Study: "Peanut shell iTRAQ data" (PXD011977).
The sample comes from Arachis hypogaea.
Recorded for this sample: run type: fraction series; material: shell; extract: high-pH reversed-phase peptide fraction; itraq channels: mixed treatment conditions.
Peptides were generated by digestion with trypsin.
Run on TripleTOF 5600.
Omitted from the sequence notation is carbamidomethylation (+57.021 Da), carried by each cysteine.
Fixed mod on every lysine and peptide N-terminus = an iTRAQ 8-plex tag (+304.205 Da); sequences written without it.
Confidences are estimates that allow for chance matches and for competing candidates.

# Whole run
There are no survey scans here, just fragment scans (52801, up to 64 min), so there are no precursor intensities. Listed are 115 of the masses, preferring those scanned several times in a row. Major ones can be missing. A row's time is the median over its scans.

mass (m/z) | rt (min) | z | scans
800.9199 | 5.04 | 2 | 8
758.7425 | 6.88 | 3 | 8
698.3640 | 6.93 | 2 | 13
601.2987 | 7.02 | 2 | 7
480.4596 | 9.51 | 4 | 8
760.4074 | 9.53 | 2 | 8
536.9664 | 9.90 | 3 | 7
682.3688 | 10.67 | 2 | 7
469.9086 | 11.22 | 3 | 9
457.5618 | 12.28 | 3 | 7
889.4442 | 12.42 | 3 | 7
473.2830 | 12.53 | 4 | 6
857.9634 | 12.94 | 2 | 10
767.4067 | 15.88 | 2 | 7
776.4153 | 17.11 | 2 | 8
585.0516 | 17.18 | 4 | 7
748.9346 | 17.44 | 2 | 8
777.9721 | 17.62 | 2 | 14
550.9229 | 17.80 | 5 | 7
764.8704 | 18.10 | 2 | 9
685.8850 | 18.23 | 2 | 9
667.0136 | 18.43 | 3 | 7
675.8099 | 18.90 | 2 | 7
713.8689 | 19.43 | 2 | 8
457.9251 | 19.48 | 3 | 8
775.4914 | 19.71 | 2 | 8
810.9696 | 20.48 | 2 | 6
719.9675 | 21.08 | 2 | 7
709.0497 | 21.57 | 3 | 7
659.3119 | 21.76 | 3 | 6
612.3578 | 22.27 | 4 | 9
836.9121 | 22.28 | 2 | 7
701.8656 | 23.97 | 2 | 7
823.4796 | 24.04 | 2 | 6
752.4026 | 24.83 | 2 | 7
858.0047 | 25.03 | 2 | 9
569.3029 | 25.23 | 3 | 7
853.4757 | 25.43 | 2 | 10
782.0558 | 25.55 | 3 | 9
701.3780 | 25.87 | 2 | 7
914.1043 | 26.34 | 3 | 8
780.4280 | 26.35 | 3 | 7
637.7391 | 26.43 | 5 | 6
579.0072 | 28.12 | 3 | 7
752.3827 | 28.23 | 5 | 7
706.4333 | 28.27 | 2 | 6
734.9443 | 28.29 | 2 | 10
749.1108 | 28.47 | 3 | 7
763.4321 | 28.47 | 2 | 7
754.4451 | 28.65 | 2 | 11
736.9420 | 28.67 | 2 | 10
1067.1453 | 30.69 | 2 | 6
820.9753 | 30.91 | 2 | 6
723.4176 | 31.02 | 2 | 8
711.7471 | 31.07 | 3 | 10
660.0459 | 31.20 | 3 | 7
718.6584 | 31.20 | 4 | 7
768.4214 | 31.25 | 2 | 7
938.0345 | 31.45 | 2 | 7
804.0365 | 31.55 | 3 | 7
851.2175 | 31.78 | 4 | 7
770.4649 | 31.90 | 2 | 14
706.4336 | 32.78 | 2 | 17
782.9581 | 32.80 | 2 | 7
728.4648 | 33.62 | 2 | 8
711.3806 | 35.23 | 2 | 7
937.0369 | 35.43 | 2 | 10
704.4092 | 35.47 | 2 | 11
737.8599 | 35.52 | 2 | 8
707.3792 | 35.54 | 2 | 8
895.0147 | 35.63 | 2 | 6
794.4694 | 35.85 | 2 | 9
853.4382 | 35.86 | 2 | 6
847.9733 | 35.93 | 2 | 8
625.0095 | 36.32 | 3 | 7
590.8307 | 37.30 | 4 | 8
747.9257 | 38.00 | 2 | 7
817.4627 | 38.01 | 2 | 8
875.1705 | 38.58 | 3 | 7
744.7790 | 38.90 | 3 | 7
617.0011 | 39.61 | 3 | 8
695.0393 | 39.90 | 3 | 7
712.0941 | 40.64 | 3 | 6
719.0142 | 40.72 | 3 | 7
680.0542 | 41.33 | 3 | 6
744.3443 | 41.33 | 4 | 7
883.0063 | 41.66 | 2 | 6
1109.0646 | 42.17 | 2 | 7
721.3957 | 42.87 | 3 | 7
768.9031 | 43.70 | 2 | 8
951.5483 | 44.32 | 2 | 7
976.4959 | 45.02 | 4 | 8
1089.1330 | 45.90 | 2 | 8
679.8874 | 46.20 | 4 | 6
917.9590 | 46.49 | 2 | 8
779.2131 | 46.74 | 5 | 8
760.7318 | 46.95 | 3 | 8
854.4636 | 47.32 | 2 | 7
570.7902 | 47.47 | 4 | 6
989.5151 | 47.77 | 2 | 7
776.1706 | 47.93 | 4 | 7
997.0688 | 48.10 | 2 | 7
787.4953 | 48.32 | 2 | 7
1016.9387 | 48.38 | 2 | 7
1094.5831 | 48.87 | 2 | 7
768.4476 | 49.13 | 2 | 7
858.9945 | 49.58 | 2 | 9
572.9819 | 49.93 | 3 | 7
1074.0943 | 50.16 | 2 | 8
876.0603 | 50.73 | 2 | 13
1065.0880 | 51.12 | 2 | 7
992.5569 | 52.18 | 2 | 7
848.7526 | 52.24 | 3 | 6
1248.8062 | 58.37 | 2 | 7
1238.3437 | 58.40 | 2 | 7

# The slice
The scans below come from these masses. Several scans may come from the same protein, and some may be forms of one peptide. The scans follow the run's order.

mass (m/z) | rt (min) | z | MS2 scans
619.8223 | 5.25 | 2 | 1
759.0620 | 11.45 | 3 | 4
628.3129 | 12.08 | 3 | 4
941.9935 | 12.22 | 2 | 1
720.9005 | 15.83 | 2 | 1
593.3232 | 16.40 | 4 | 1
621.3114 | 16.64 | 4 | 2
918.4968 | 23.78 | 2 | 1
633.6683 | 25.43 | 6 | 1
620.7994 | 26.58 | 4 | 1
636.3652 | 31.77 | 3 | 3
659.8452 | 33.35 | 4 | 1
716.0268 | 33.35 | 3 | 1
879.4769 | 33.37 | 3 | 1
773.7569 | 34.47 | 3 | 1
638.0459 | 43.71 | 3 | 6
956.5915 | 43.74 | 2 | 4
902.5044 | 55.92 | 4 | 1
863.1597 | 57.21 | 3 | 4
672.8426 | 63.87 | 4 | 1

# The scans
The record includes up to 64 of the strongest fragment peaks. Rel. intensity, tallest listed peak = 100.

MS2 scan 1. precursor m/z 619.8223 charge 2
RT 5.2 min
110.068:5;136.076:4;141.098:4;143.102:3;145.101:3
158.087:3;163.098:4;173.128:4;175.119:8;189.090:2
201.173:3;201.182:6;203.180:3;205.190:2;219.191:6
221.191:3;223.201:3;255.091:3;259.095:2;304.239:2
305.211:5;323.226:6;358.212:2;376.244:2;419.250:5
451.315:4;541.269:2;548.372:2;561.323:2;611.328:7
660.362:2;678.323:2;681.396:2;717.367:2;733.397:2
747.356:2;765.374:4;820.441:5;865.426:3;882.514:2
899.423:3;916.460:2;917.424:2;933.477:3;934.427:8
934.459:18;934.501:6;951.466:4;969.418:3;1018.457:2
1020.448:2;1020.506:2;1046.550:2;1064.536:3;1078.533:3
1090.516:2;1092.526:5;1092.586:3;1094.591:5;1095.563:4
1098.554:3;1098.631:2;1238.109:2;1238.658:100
Best candidate: NSDGSVSIR (high, 99%)
Fragment ions: {"y1": 175.119, "intact tag": 305.211, "y3-NH3": 358.212, "b1": 419.250, "precursor-NH3(2+)": 611.328, "b4": 678.323, "y7": 733.397, "b5-H2O": 747.356, "b5": 765.374, "b7-NH3": 934.427, "b7": 951.466, "b8-H2O": 1046.550, "b8": 1064.536, "precursor": 1238.658}

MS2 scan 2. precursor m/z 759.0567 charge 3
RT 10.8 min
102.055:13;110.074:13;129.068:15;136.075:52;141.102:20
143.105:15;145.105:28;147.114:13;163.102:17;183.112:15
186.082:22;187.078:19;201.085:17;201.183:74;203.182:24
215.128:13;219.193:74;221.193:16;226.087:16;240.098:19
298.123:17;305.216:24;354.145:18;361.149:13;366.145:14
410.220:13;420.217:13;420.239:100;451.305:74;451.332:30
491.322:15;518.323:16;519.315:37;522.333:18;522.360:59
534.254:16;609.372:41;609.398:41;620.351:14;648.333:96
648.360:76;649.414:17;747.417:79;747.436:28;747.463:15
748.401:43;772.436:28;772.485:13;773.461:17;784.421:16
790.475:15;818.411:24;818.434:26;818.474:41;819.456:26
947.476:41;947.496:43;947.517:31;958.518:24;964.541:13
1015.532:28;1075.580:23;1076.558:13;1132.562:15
Best candidate: DVEVAEQGQGGEYSAK (high, 99%)
Fragment ions: {"imm. E": 102.055, "imm. Y": 136.075, "b1": 420.239, "a2": 491.322, "b2": 519.315, "y2": 522.360, "y3": 609.398, "a3": 620.351, "b3": 648.360, "b4": 747.417, "y4": 772.436, "b6": 947.496, "y6": 958.518, "y7": 1015.532, "b8": 1132.562}

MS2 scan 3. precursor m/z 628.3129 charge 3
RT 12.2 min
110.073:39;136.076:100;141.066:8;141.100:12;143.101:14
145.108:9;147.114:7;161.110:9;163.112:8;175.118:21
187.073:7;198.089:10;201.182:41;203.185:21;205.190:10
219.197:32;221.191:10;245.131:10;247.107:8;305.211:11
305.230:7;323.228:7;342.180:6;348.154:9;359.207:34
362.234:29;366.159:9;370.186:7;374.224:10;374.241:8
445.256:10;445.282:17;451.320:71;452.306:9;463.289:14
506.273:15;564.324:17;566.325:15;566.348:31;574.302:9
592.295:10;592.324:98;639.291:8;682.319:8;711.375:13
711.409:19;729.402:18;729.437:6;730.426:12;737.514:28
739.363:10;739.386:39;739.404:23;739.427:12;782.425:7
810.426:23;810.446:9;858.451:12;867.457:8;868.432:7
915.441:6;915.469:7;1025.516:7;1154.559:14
Best candidate: GTEFAGTGEYDK (high, 99%)
Fragment ions: {"imm. Y": 136.076, "int GE": 187.073, "intact tag": 305.211, "int EFA": 348.154, "b1": 362.234, "y1": 451.320, "b2": 463.289, "a3": 564.324, "y2": 566.348, "b3": 592.324, "y3-H2O": 711.409, "y3": 729.402, "b4": 739.386, "b5": 810.426, "y4": 858.451, "b6": 867.457, "y5": 915.469, "b8": 1025.516, "b9": 1154.559}

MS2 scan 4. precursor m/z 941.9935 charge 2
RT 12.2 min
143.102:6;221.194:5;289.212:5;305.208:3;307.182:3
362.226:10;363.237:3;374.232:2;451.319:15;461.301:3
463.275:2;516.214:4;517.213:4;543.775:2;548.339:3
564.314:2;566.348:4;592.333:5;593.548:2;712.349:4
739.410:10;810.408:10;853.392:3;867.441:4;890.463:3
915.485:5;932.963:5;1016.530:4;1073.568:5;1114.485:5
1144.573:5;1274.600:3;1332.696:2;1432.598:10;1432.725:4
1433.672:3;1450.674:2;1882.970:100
Same neutral mass as scan 3, at another charge and at about the same time. The peaks in common include scan 3's b3, b6, y1, y2 and y5.
Best candidate: GTEFAGTGEYDK (high, 99%)
Fragment ions: {"y1": 451.319, "b2": 463.275, "y2-H2O": 548.339, "y2": 566.348, "b3": 592.333, "b6": 867.441, "y5": 915.485, "precursor-H2O(2+)": 932.963, "y6": 1016.530, "y8": 1144.573, "y9-NH3": 1274.600, "precursor": 1882.970}

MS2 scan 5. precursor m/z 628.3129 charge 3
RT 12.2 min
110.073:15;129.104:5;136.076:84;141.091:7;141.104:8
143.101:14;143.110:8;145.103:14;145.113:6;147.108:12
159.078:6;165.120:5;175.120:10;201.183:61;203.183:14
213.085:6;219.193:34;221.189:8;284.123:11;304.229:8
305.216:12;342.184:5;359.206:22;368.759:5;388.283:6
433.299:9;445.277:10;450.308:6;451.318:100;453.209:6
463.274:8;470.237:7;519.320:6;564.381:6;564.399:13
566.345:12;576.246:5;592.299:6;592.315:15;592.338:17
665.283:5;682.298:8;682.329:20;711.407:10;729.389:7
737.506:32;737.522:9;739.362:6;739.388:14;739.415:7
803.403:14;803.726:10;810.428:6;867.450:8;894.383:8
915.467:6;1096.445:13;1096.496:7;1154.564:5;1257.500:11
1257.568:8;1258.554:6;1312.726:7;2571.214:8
The same precursor as scan 3 and at about the same time. Shared peaks include that scan's b3, b4, b5, b6, b9, y1, y2 and y5.
Best candidate: GTEFAGTGEYDK (high, 99%)
Fragment ions: {"imm. Y": 136.076, "b2-H2O": 445.277, "y1": 451.318, "b2": 463.274, "y2": 566.345, "b3": 592.315, "y3-H2O": 711.407, "b4": 739.388, "b5": 810.428, "b6": 867.450, "y5": 915.467, "b9": 1154.564}

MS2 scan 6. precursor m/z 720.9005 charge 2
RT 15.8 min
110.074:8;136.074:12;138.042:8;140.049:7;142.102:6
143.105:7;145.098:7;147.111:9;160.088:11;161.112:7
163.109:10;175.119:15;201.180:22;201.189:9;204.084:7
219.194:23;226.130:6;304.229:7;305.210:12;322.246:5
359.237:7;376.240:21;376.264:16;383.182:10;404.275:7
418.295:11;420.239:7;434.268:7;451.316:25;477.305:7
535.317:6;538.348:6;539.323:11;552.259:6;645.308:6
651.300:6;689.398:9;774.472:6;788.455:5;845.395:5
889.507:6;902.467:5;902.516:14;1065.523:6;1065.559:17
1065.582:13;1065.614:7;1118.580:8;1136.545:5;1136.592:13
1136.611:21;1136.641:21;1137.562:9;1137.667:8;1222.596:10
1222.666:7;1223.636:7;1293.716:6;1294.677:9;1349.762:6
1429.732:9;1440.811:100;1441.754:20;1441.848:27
Best candidate: AYGGVLSGSAVR (fairly high, 90%)
Fragment ions: {"imm. Y": 136.074, "y1": 175.119, "b2": 539.323, "y7": 689.398, "y8": 788.455, "y10": 902.516, "y11": 1065.559, "precursor": 1440.811}

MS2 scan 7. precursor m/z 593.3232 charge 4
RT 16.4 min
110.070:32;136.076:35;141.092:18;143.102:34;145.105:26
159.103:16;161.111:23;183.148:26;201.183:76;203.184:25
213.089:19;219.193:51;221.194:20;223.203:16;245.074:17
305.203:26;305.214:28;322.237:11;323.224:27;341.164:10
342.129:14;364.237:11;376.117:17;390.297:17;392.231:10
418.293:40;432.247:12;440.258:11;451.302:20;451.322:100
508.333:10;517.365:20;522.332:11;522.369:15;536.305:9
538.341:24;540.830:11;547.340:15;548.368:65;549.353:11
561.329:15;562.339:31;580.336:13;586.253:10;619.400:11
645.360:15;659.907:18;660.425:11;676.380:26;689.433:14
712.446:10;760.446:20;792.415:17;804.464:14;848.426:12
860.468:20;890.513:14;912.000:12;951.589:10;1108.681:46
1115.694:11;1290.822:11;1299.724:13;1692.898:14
Best candidate: LEEKPIMEDEPK (fairly high, 85%); alternatively something unlisted (very low, 15%)
Fragment ions: {"intact tag": 305.214, "int DEP": 342.129, "int MED": 376.117, "a1": 390.297, "b1": 418.293, "y1": 451.322, "b2": 547.340, "y2": 548.368, "int PIMED": 586.253, "b6(2+)": 659.907, "b3": 676.380, "b10(2+)": 912.000, "b4": 1108.681}

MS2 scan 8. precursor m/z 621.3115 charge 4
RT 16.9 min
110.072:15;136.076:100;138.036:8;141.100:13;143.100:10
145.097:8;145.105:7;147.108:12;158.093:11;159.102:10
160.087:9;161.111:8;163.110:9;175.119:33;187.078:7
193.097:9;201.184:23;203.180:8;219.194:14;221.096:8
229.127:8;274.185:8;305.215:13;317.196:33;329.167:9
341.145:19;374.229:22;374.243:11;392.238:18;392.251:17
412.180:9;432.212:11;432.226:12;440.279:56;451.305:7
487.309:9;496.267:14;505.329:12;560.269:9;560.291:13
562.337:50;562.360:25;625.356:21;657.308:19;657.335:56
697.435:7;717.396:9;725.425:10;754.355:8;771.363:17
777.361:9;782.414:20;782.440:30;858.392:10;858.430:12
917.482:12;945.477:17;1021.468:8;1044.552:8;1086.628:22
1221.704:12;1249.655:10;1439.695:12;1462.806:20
Best candidate: no peptide assigned

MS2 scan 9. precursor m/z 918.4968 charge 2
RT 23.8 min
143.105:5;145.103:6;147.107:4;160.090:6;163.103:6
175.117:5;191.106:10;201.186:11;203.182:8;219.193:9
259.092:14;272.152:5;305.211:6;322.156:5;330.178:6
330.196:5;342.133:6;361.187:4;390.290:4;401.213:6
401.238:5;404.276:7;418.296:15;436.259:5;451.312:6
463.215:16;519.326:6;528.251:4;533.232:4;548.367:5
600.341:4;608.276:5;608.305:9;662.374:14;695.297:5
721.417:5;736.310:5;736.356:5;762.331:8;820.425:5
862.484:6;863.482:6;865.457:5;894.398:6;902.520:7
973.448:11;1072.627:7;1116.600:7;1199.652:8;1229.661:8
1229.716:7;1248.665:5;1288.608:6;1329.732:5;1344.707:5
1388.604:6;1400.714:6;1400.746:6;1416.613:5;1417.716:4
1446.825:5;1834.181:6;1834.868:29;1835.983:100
Best candidate: MGNIGVLTGTNGEIR (very low, 30%); alternatively MGNIGVLTGSQGEIR (very low, 25%); alternatively something unlisted (low, 45%)
Fragment ions under the best match: {"y1": 175.117, "intact tag": 305.211, "b1": 436.259, "b8-H2O": 1072.627, "y11": 1116.600, "y12": 1229.661, "b11-H2O": 1344.707, "y14": 1400.746, "precursor": 1835.983}

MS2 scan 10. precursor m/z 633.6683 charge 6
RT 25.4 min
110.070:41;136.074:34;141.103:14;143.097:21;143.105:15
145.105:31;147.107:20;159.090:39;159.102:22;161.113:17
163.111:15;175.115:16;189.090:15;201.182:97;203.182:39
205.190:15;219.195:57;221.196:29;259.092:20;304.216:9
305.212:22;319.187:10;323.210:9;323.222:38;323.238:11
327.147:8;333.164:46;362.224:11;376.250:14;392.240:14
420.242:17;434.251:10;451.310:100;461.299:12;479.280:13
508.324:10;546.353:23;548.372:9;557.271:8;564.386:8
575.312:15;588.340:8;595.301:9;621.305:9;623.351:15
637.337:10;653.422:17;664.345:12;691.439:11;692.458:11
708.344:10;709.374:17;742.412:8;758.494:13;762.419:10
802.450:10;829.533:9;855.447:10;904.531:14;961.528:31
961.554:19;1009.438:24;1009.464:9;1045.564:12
Best candidate: unknown

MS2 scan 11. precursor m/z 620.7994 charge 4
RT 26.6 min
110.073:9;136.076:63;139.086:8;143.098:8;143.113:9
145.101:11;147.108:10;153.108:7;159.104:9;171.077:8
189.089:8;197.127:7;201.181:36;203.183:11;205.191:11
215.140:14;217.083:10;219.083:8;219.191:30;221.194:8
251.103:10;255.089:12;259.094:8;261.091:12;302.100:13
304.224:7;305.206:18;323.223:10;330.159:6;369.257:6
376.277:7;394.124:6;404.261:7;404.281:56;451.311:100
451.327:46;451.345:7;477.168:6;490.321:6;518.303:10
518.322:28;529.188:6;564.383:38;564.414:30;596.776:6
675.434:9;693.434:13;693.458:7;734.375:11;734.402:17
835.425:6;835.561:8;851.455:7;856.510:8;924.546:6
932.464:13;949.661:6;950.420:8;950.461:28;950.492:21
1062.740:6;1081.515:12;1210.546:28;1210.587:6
Best candidate: VNTDTDMEIADDYEIK (high, 99%)
Fragment ions: {"imm. Y": 136.076, "int TD": 217.083, "int ME": 261.091, "int ADD": 302.100, "int DDY": 394.124, "b1": 404.281, "y1": 451.311, "int TDME": 477.168, "a2": 490.321, "b2": 518.322, "y2": 564.414, "y3-H2O": 675.434, "y3": 693.434, "b4": 734.402, "y4": 856.510, "b6-H2O": 932.464, "b6": 950.461, "b7": 1081.515, "b8": 1210.546}

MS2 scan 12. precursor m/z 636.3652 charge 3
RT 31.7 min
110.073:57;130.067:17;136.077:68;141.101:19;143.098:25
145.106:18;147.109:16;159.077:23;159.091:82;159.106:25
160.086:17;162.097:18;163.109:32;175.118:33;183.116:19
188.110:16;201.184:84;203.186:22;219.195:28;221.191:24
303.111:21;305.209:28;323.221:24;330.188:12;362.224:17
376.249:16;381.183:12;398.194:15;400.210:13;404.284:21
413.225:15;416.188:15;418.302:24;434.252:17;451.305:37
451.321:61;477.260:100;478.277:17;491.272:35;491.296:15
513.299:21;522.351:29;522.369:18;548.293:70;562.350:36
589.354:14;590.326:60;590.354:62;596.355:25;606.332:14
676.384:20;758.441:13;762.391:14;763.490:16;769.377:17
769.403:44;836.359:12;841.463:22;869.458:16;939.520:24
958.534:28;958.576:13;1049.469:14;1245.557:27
Best candidate: EGVPATVWQLAK (high, 99%)
Fragment ions: {"imm. W": 159.091, "intact tag": 305.209, "b1": 434.252, "y1": 451.321, "b2": 491.272, "y2": 522.351, "a3": 562.350, "b3": 590.354, "b5": 758.441, "y4": 763.490, "b6-H2O": 841.463, "b7": 958.534}

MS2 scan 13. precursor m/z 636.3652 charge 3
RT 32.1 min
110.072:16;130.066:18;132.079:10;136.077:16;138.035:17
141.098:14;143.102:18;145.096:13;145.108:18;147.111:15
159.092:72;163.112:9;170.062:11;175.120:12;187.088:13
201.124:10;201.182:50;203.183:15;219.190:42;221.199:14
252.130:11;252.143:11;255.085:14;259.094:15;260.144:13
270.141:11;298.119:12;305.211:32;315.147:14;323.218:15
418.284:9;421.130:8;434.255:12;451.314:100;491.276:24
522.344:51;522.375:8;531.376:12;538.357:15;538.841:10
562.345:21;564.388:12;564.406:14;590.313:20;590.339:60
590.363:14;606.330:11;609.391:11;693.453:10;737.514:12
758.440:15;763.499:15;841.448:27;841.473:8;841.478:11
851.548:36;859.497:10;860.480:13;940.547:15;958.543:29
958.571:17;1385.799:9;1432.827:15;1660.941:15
The same precursor as scan 12 and at about the same time. The peaks in common include scan 12's b1, b2, b5, b7, y1 and y4.
Best candidate: EGVPATVWQLAK (high, 99%)
Fragment ions: {"imm. W": 159.092, "intact tag": 305.211, "b1": 434.255, "y1": 451.314, "b2": 491.276, "a3": 562.345, "b3": 590.339, "b5": 758.440, "y4": 763.499, "b6-H2O": 841.473, "b6": 859.497, "b7-H2O": 940.547, "b7": 958.543, "b10": 1385.799}

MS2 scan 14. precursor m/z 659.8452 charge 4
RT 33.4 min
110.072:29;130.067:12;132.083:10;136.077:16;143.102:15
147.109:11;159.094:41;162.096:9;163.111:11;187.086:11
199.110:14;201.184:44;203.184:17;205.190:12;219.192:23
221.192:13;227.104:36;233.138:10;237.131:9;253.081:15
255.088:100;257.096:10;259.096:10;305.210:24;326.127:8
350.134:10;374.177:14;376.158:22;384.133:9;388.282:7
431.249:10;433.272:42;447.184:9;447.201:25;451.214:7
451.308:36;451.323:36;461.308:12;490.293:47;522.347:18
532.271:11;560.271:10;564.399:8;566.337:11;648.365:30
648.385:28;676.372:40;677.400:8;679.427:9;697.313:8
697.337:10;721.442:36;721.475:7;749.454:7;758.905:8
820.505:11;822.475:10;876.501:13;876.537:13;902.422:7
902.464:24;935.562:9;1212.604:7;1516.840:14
Best candidate: QGWPEFAPYDAIHVGAAAK (high, 99%)
Fragment ions: {"imm. H": 110.072, "imm. Y": 136.077, "imm. W": 159.094, "intact tag": 305.210, "int YDA": 350.134, "b1": 433.272, "int APYD": 447.184, "y1": 451.323, "b2": 490.293, "y2": 522.347, "int PYDAI": 560.271, "a3": 648.385, "b3": 676.372, "y5": 721.442, "y6": 820.505, "b5": 902.464, "y12": 1516.840}

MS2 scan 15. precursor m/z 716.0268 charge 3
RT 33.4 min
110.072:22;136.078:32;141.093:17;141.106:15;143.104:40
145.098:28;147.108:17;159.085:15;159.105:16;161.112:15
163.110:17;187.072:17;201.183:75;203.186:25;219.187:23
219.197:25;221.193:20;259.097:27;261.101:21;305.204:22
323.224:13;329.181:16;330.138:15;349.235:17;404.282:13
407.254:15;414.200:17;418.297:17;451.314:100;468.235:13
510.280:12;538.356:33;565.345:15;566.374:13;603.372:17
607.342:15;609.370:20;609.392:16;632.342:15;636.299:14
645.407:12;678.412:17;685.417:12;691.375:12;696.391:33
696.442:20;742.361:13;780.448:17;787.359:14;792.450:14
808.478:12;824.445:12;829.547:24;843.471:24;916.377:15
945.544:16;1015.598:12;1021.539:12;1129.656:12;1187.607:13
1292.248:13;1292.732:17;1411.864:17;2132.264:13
Best candidate: no confident match

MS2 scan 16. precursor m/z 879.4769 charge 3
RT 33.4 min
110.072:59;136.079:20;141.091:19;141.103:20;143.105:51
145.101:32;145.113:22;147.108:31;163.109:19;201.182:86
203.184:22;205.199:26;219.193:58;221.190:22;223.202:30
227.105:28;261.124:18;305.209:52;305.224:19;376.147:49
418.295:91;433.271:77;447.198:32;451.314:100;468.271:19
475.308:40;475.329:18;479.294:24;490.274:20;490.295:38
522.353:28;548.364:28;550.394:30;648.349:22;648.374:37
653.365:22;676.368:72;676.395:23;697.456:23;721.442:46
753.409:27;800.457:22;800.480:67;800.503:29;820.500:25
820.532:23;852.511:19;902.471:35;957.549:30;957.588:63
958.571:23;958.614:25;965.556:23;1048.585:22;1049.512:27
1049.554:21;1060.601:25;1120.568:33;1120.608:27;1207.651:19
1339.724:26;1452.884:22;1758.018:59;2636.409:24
Same neutral mass as scan 14, in a different charge state and at about the same time. Shared peaks include that scan's b1, b2, b3, b5, y1, y2 and y5.
Best candidate: QGWPEFAPYDAIHVGAAAK (high, 99%)
Fragment ions: {"imm. H": 110.072, "int PYD": 376.147, "b1": 433.271, "y1": 451.314, "y7(2+)": 479.294, "b2": 490.295, "y2": 522.353, "a3": 648.374, "b3": 676.368, "y5": 721.442, "y6": 820.532, "b5": 902.471, "y7": 957.588, "b17-NH3(2+)": 1049.512, "b6": 1049.554, "b7": 1120.568, "precursor": 2636.409}

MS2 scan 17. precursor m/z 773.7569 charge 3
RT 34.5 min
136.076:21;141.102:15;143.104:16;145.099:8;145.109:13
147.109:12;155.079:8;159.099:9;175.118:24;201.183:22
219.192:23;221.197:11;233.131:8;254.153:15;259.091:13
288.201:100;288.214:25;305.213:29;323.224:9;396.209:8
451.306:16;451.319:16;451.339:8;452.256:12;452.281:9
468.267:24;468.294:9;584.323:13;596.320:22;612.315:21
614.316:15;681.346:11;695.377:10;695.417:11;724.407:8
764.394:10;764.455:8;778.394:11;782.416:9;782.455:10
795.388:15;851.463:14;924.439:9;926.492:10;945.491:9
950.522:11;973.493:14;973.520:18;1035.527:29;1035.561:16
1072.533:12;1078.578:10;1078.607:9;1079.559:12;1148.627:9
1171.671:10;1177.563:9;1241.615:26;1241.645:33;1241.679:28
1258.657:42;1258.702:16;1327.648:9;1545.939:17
Best candidate: M(ox)LLDAGGGIVVTNDGNAILR (fairly high, 90%)
Fragment ions: {"y1": 175.118, "y2": 288.201, "intact tag": 305.213, "b1": 452.256, "y9": 973.493, "b8": 1035.561, "b9": 1148.627}

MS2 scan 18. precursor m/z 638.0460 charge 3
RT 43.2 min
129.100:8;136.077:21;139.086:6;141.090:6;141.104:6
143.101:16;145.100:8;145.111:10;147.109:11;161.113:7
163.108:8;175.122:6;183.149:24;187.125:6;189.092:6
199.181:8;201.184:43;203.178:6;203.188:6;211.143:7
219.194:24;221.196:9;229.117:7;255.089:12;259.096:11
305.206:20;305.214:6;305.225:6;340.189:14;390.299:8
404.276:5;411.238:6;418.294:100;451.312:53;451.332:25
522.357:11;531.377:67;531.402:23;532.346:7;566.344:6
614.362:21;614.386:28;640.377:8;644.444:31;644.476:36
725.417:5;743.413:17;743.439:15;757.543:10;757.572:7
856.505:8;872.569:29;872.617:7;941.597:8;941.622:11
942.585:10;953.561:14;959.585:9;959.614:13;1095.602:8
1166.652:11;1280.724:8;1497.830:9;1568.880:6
Best candidate: IILLDSPLEYK (high, 99%)
Fragment ions: {"imm. Y": 136.077, "int PL-CO": 183.149, "int PL": 211.143, "int LD": 229.117, "intact tag": 305.214, "a1": 390.299, "b1": 418.294, "y1": 451.312, "b2": 531.377, "y2": 614.386, "b3": 644.476, "y3-H2O": 725.417, "y3": 743.413, "b4": 757.543, "y4": 856.505, "b5": 872.569, "b6-H2O": 941.597, "y5": 953.561, "b6": 959.614}

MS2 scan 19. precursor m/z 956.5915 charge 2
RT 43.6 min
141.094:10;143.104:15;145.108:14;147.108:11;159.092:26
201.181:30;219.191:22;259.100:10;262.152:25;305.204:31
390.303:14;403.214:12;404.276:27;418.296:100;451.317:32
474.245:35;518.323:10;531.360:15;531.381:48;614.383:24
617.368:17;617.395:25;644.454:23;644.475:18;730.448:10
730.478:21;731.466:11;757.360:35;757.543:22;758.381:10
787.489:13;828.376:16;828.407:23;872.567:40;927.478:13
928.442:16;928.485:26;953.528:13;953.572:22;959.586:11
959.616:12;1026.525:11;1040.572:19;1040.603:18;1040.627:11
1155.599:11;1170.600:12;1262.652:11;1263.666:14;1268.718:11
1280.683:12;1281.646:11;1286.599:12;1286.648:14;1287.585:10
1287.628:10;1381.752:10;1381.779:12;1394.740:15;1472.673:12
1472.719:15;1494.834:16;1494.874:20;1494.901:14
The same neutral mass as scan 18, at another charge and at about the same time. The peaks in common include that scan's b2, b3, b4, b5, b6, y1, y2 and y5.
Best candidate: IILLDSPLEYK (high, 99%)
Fragment ions: {"a1": 390.303, "b1": 418.296, "y1": 451.317, "b2": 531.381, "y2": 614.383, "b3": 644.475, "b4": 757.543, "b5": 872.567, "y5": 953.572, "b6": 959.616, "y6": 1040.603, "y7": 1155.599, "y8": 1268.718, "y9": 1381.779, "y10": 1494.874}

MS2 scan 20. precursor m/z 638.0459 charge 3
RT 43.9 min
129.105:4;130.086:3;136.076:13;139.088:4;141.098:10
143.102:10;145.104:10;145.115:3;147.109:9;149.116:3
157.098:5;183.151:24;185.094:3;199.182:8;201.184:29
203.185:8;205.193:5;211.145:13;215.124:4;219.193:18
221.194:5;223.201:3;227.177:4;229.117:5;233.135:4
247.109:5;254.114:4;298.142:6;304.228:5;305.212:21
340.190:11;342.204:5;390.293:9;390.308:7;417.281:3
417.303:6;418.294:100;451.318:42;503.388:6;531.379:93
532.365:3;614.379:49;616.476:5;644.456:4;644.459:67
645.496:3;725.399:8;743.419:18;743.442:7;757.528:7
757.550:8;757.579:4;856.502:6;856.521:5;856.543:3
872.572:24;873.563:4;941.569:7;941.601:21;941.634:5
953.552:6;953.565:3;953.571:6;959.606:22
Same precursor as scan 18. Shared peaks include that scan's b4, b5, b6, y1, y2, y3, y4 and y5.
Best candidate: IILLDSPLEYK (high, 99%)
Fragment ions: {"imm. Y": 136.076, "int PL": 211.145, "int LD": 229.117, "intact tag": 305.212, "a1": 390.308, "b1": 418.294, "y1": 451.318, "a2": 503.388, "b2": 531.379, "y2": 614.379, "a3": 616.476, "b3": 644.459, "y3-H2O": 725.399, "y3": 743.419, "b4": 757.550, "y4": 856.502, "b5": 872.572, "b6-H2O": 941.601, "y5": 953.565, "b6": 959.606}

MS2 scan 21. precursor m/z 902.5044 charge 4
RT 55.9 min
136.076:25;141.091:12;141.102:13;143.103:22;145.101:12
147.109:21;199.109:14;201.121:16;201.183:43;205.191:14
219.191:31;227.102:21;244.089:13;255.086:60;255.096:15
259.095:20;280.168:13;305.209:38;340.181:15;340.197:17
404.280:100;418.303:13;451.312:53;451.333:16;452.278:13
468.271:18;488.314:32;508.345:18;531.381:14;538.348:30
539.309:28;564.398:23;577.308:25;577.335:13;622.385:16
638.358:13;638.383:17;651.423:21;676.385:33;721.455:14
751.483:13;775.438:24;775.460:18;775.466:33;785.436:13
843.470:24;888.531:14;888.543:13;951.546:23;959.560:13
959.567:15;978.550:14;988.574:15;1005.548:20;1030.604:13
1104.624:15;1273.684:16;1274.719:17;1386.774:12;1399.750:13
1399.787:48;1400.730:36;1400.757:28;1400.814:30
Best candidate: GSQVVLAANELPSINDVTYPELVEIISK (fairly high, 90%)
Fragment ions: {"imm. Y": 136.076, "intact tag": 305.209, "int ELP": 340.181, "y1": 451.312, "y2": 538.348, "b3": 577.308, "y3": 651.423, "b4": 676.385, "b5": 775.460, "b6": 888.543, "b7": 959.567, "b8": 1030.604, "b10": 1273.684, "b11": 1386.774}

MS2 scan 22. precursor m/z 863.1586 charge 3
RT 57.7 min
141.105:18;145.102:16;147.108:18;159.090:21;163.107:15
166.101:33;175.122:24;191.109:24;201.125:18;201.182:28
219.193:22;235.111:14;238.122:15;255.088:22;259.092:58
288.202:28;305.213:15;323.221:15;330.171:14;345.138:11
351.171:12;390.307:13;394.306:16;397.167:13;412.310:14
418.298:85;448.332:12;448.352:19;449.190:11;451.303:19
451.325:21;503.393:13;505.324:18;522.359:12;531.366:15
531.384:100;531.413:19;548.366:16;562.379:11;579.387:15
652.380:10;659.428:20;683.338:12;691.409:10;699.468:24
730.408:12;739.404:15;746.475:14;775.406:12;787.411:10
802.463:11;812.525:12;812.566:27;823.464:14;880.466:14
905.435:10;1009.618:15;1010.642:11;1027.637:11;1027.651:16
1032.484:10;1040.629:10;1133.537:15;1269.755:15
Best candidate: no reliable match

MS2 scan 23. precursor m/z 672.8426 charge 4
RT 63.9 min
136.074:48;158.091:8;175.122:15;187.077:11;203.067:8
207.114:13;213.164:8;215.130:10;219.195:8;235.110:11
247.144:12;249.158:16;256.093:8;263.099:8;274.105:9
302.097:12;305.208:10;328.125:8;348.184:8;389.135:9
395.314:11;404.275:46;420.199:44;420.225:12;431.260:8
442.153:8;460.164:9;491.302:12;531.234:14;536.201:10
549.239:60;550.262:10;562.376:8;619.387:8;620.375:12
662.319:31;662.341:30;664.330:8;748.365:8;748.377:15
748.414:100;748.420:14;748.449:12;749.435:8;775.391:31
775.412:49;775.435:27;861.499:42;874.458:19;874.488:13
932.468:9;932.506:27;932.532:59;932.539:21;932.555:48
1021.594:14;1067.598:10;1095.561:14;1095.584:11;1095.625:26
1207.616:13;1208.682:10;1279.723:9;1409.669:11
Best candidate: VSQELAYLASDADFVILEGMGR (high, 99%)
Fragment ions: {"imm. Y": 136.074, "y1-NH3": 158.091, "y1": 175.122, "int SD": 203.067, "int FV": 247.144, "int ASD-H2O": 256.093, "int ASD": 274.105, "int DAD": 302.097, "b1": 404.275, "y4": 420.199, "y5-H2O": 531.234, "y5": 549.239, "y6": 662.319, "b4": 748.414, "y7": 775.412, "b5": 861.499, "y8": 874.488, "b6": 932.539, "a7": 1067.598, "b7": 1095.584, "y11": 1207.616, "b8": 1208.682, "b9": 1279.723, "y13": 1409.669}

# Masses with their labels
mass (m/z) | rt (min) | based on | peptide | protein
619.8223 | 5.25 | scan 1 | NSDGSVSIR | Protein-L-isoaspartate O-methyltransferase (A0A445EQW5)
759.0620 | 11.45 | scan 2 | DVEVAEQGQGGEYSAK | Aquaporin (A0A445BVX6)
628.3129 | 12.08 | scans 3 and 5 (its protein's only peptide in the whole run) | GTEFAGTGEYDK | Peptide-methionine (R)-S-oxide reductase (A0A445BAW2) (rests on one peptide)
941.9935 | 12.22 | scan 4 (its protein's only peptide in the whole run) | GTEFAGTGEYDK | Peptide-methionine (R)-S-oxide reductase (A0A445BAW2) (rests on one peptide)
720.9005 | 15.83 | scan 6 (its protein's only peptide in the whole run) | AYGGVLSGSAVR | 60S ribosomal protein L34 (A0A444YXD7) (rests on one peptide)
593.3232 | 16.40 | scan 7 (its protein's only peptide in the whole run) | LEEKPIMEDEPK | RRM domain-containing protein (A0A444XDJ1) (rests on one peptide)
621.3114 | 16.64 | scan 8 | not assigned | -
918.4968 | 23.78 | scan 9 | MGNIGVLTGTNGEIR (only a guess) | -
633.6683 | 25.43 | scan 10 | not assigned | -
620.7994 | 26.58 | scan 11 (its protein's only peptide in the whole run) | VNTDTDMEIADDYEIK | Thioredoxin domain-containing protein (A0A444X3Q7) (rests on one peptide)
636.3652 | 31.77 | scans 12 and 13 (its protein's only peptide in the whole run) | EGVPATVWQLAK | Lipoxygenase (A0A445BFL9) (rests on one peptide)
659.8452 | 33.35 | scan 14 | QGWPEFAPYDAIHVGAAAK | Protein-L-isoaspartate O-methyltransferase (A0A445EQW5)
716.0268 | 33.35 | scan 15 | not assigned | -
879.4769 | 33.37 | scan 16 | QGWPEFAPYDAIHVGAAAK | Protein-L-isoaspartate O-methyltransferase (A0A445EQW5)
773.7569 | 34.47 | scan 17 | M(ox)LLDAGGGIVVTNDGNAILR | T-complex protein 1 subunit gamma (A0A444XPS3)
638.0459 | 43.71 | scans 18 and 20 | IILLDSPLEYK | T-complex protein 1 subunit gamma (A0A444XPS3)
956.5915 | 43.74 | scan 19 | IILLDSPLEYK | T-complex protein 1 subunit gamma (A0A444XPS3)
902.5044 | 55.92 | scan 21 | GSQVVLAANELPSINDVTYPELVEIISK | Damage-control phosphatase ARMT1-like metal-binding domain-containing protein (A0A444YYF0)
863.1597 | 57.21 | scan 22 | not assigned | -
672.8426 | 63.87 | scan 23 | VSQELAYLASDADFVILEGMGR | Damage-control phosphatase ARMT1-like metal-binding domain-containing protein (A0A444YYF0)

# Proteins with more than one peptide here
- Scans 1, 14 and 16: 2 peptides of Protein-L-isoaspartate O-methyltransferase (Ahy_A01g002555, A0A445EQW5). These scans cover residues 164-182 and 215-223 of its 242 residues.
- Scans 17, 18, 19 and 20: 2 peptides of T-complex protein 1 subunit gamma (Ahy_B09g097473, A0A444XPS3). These scans cover residues 47-66 and 238-248 of its 557 residues.
- Scans 21 and 23: 2 peptides of Damage-control phosphatase ARMT1-like metal-binding domain-containing protein (Ahy_B05g074163, A0A444YYF0). These scans cover residues 264-291 and 324-345 of its 391 residues.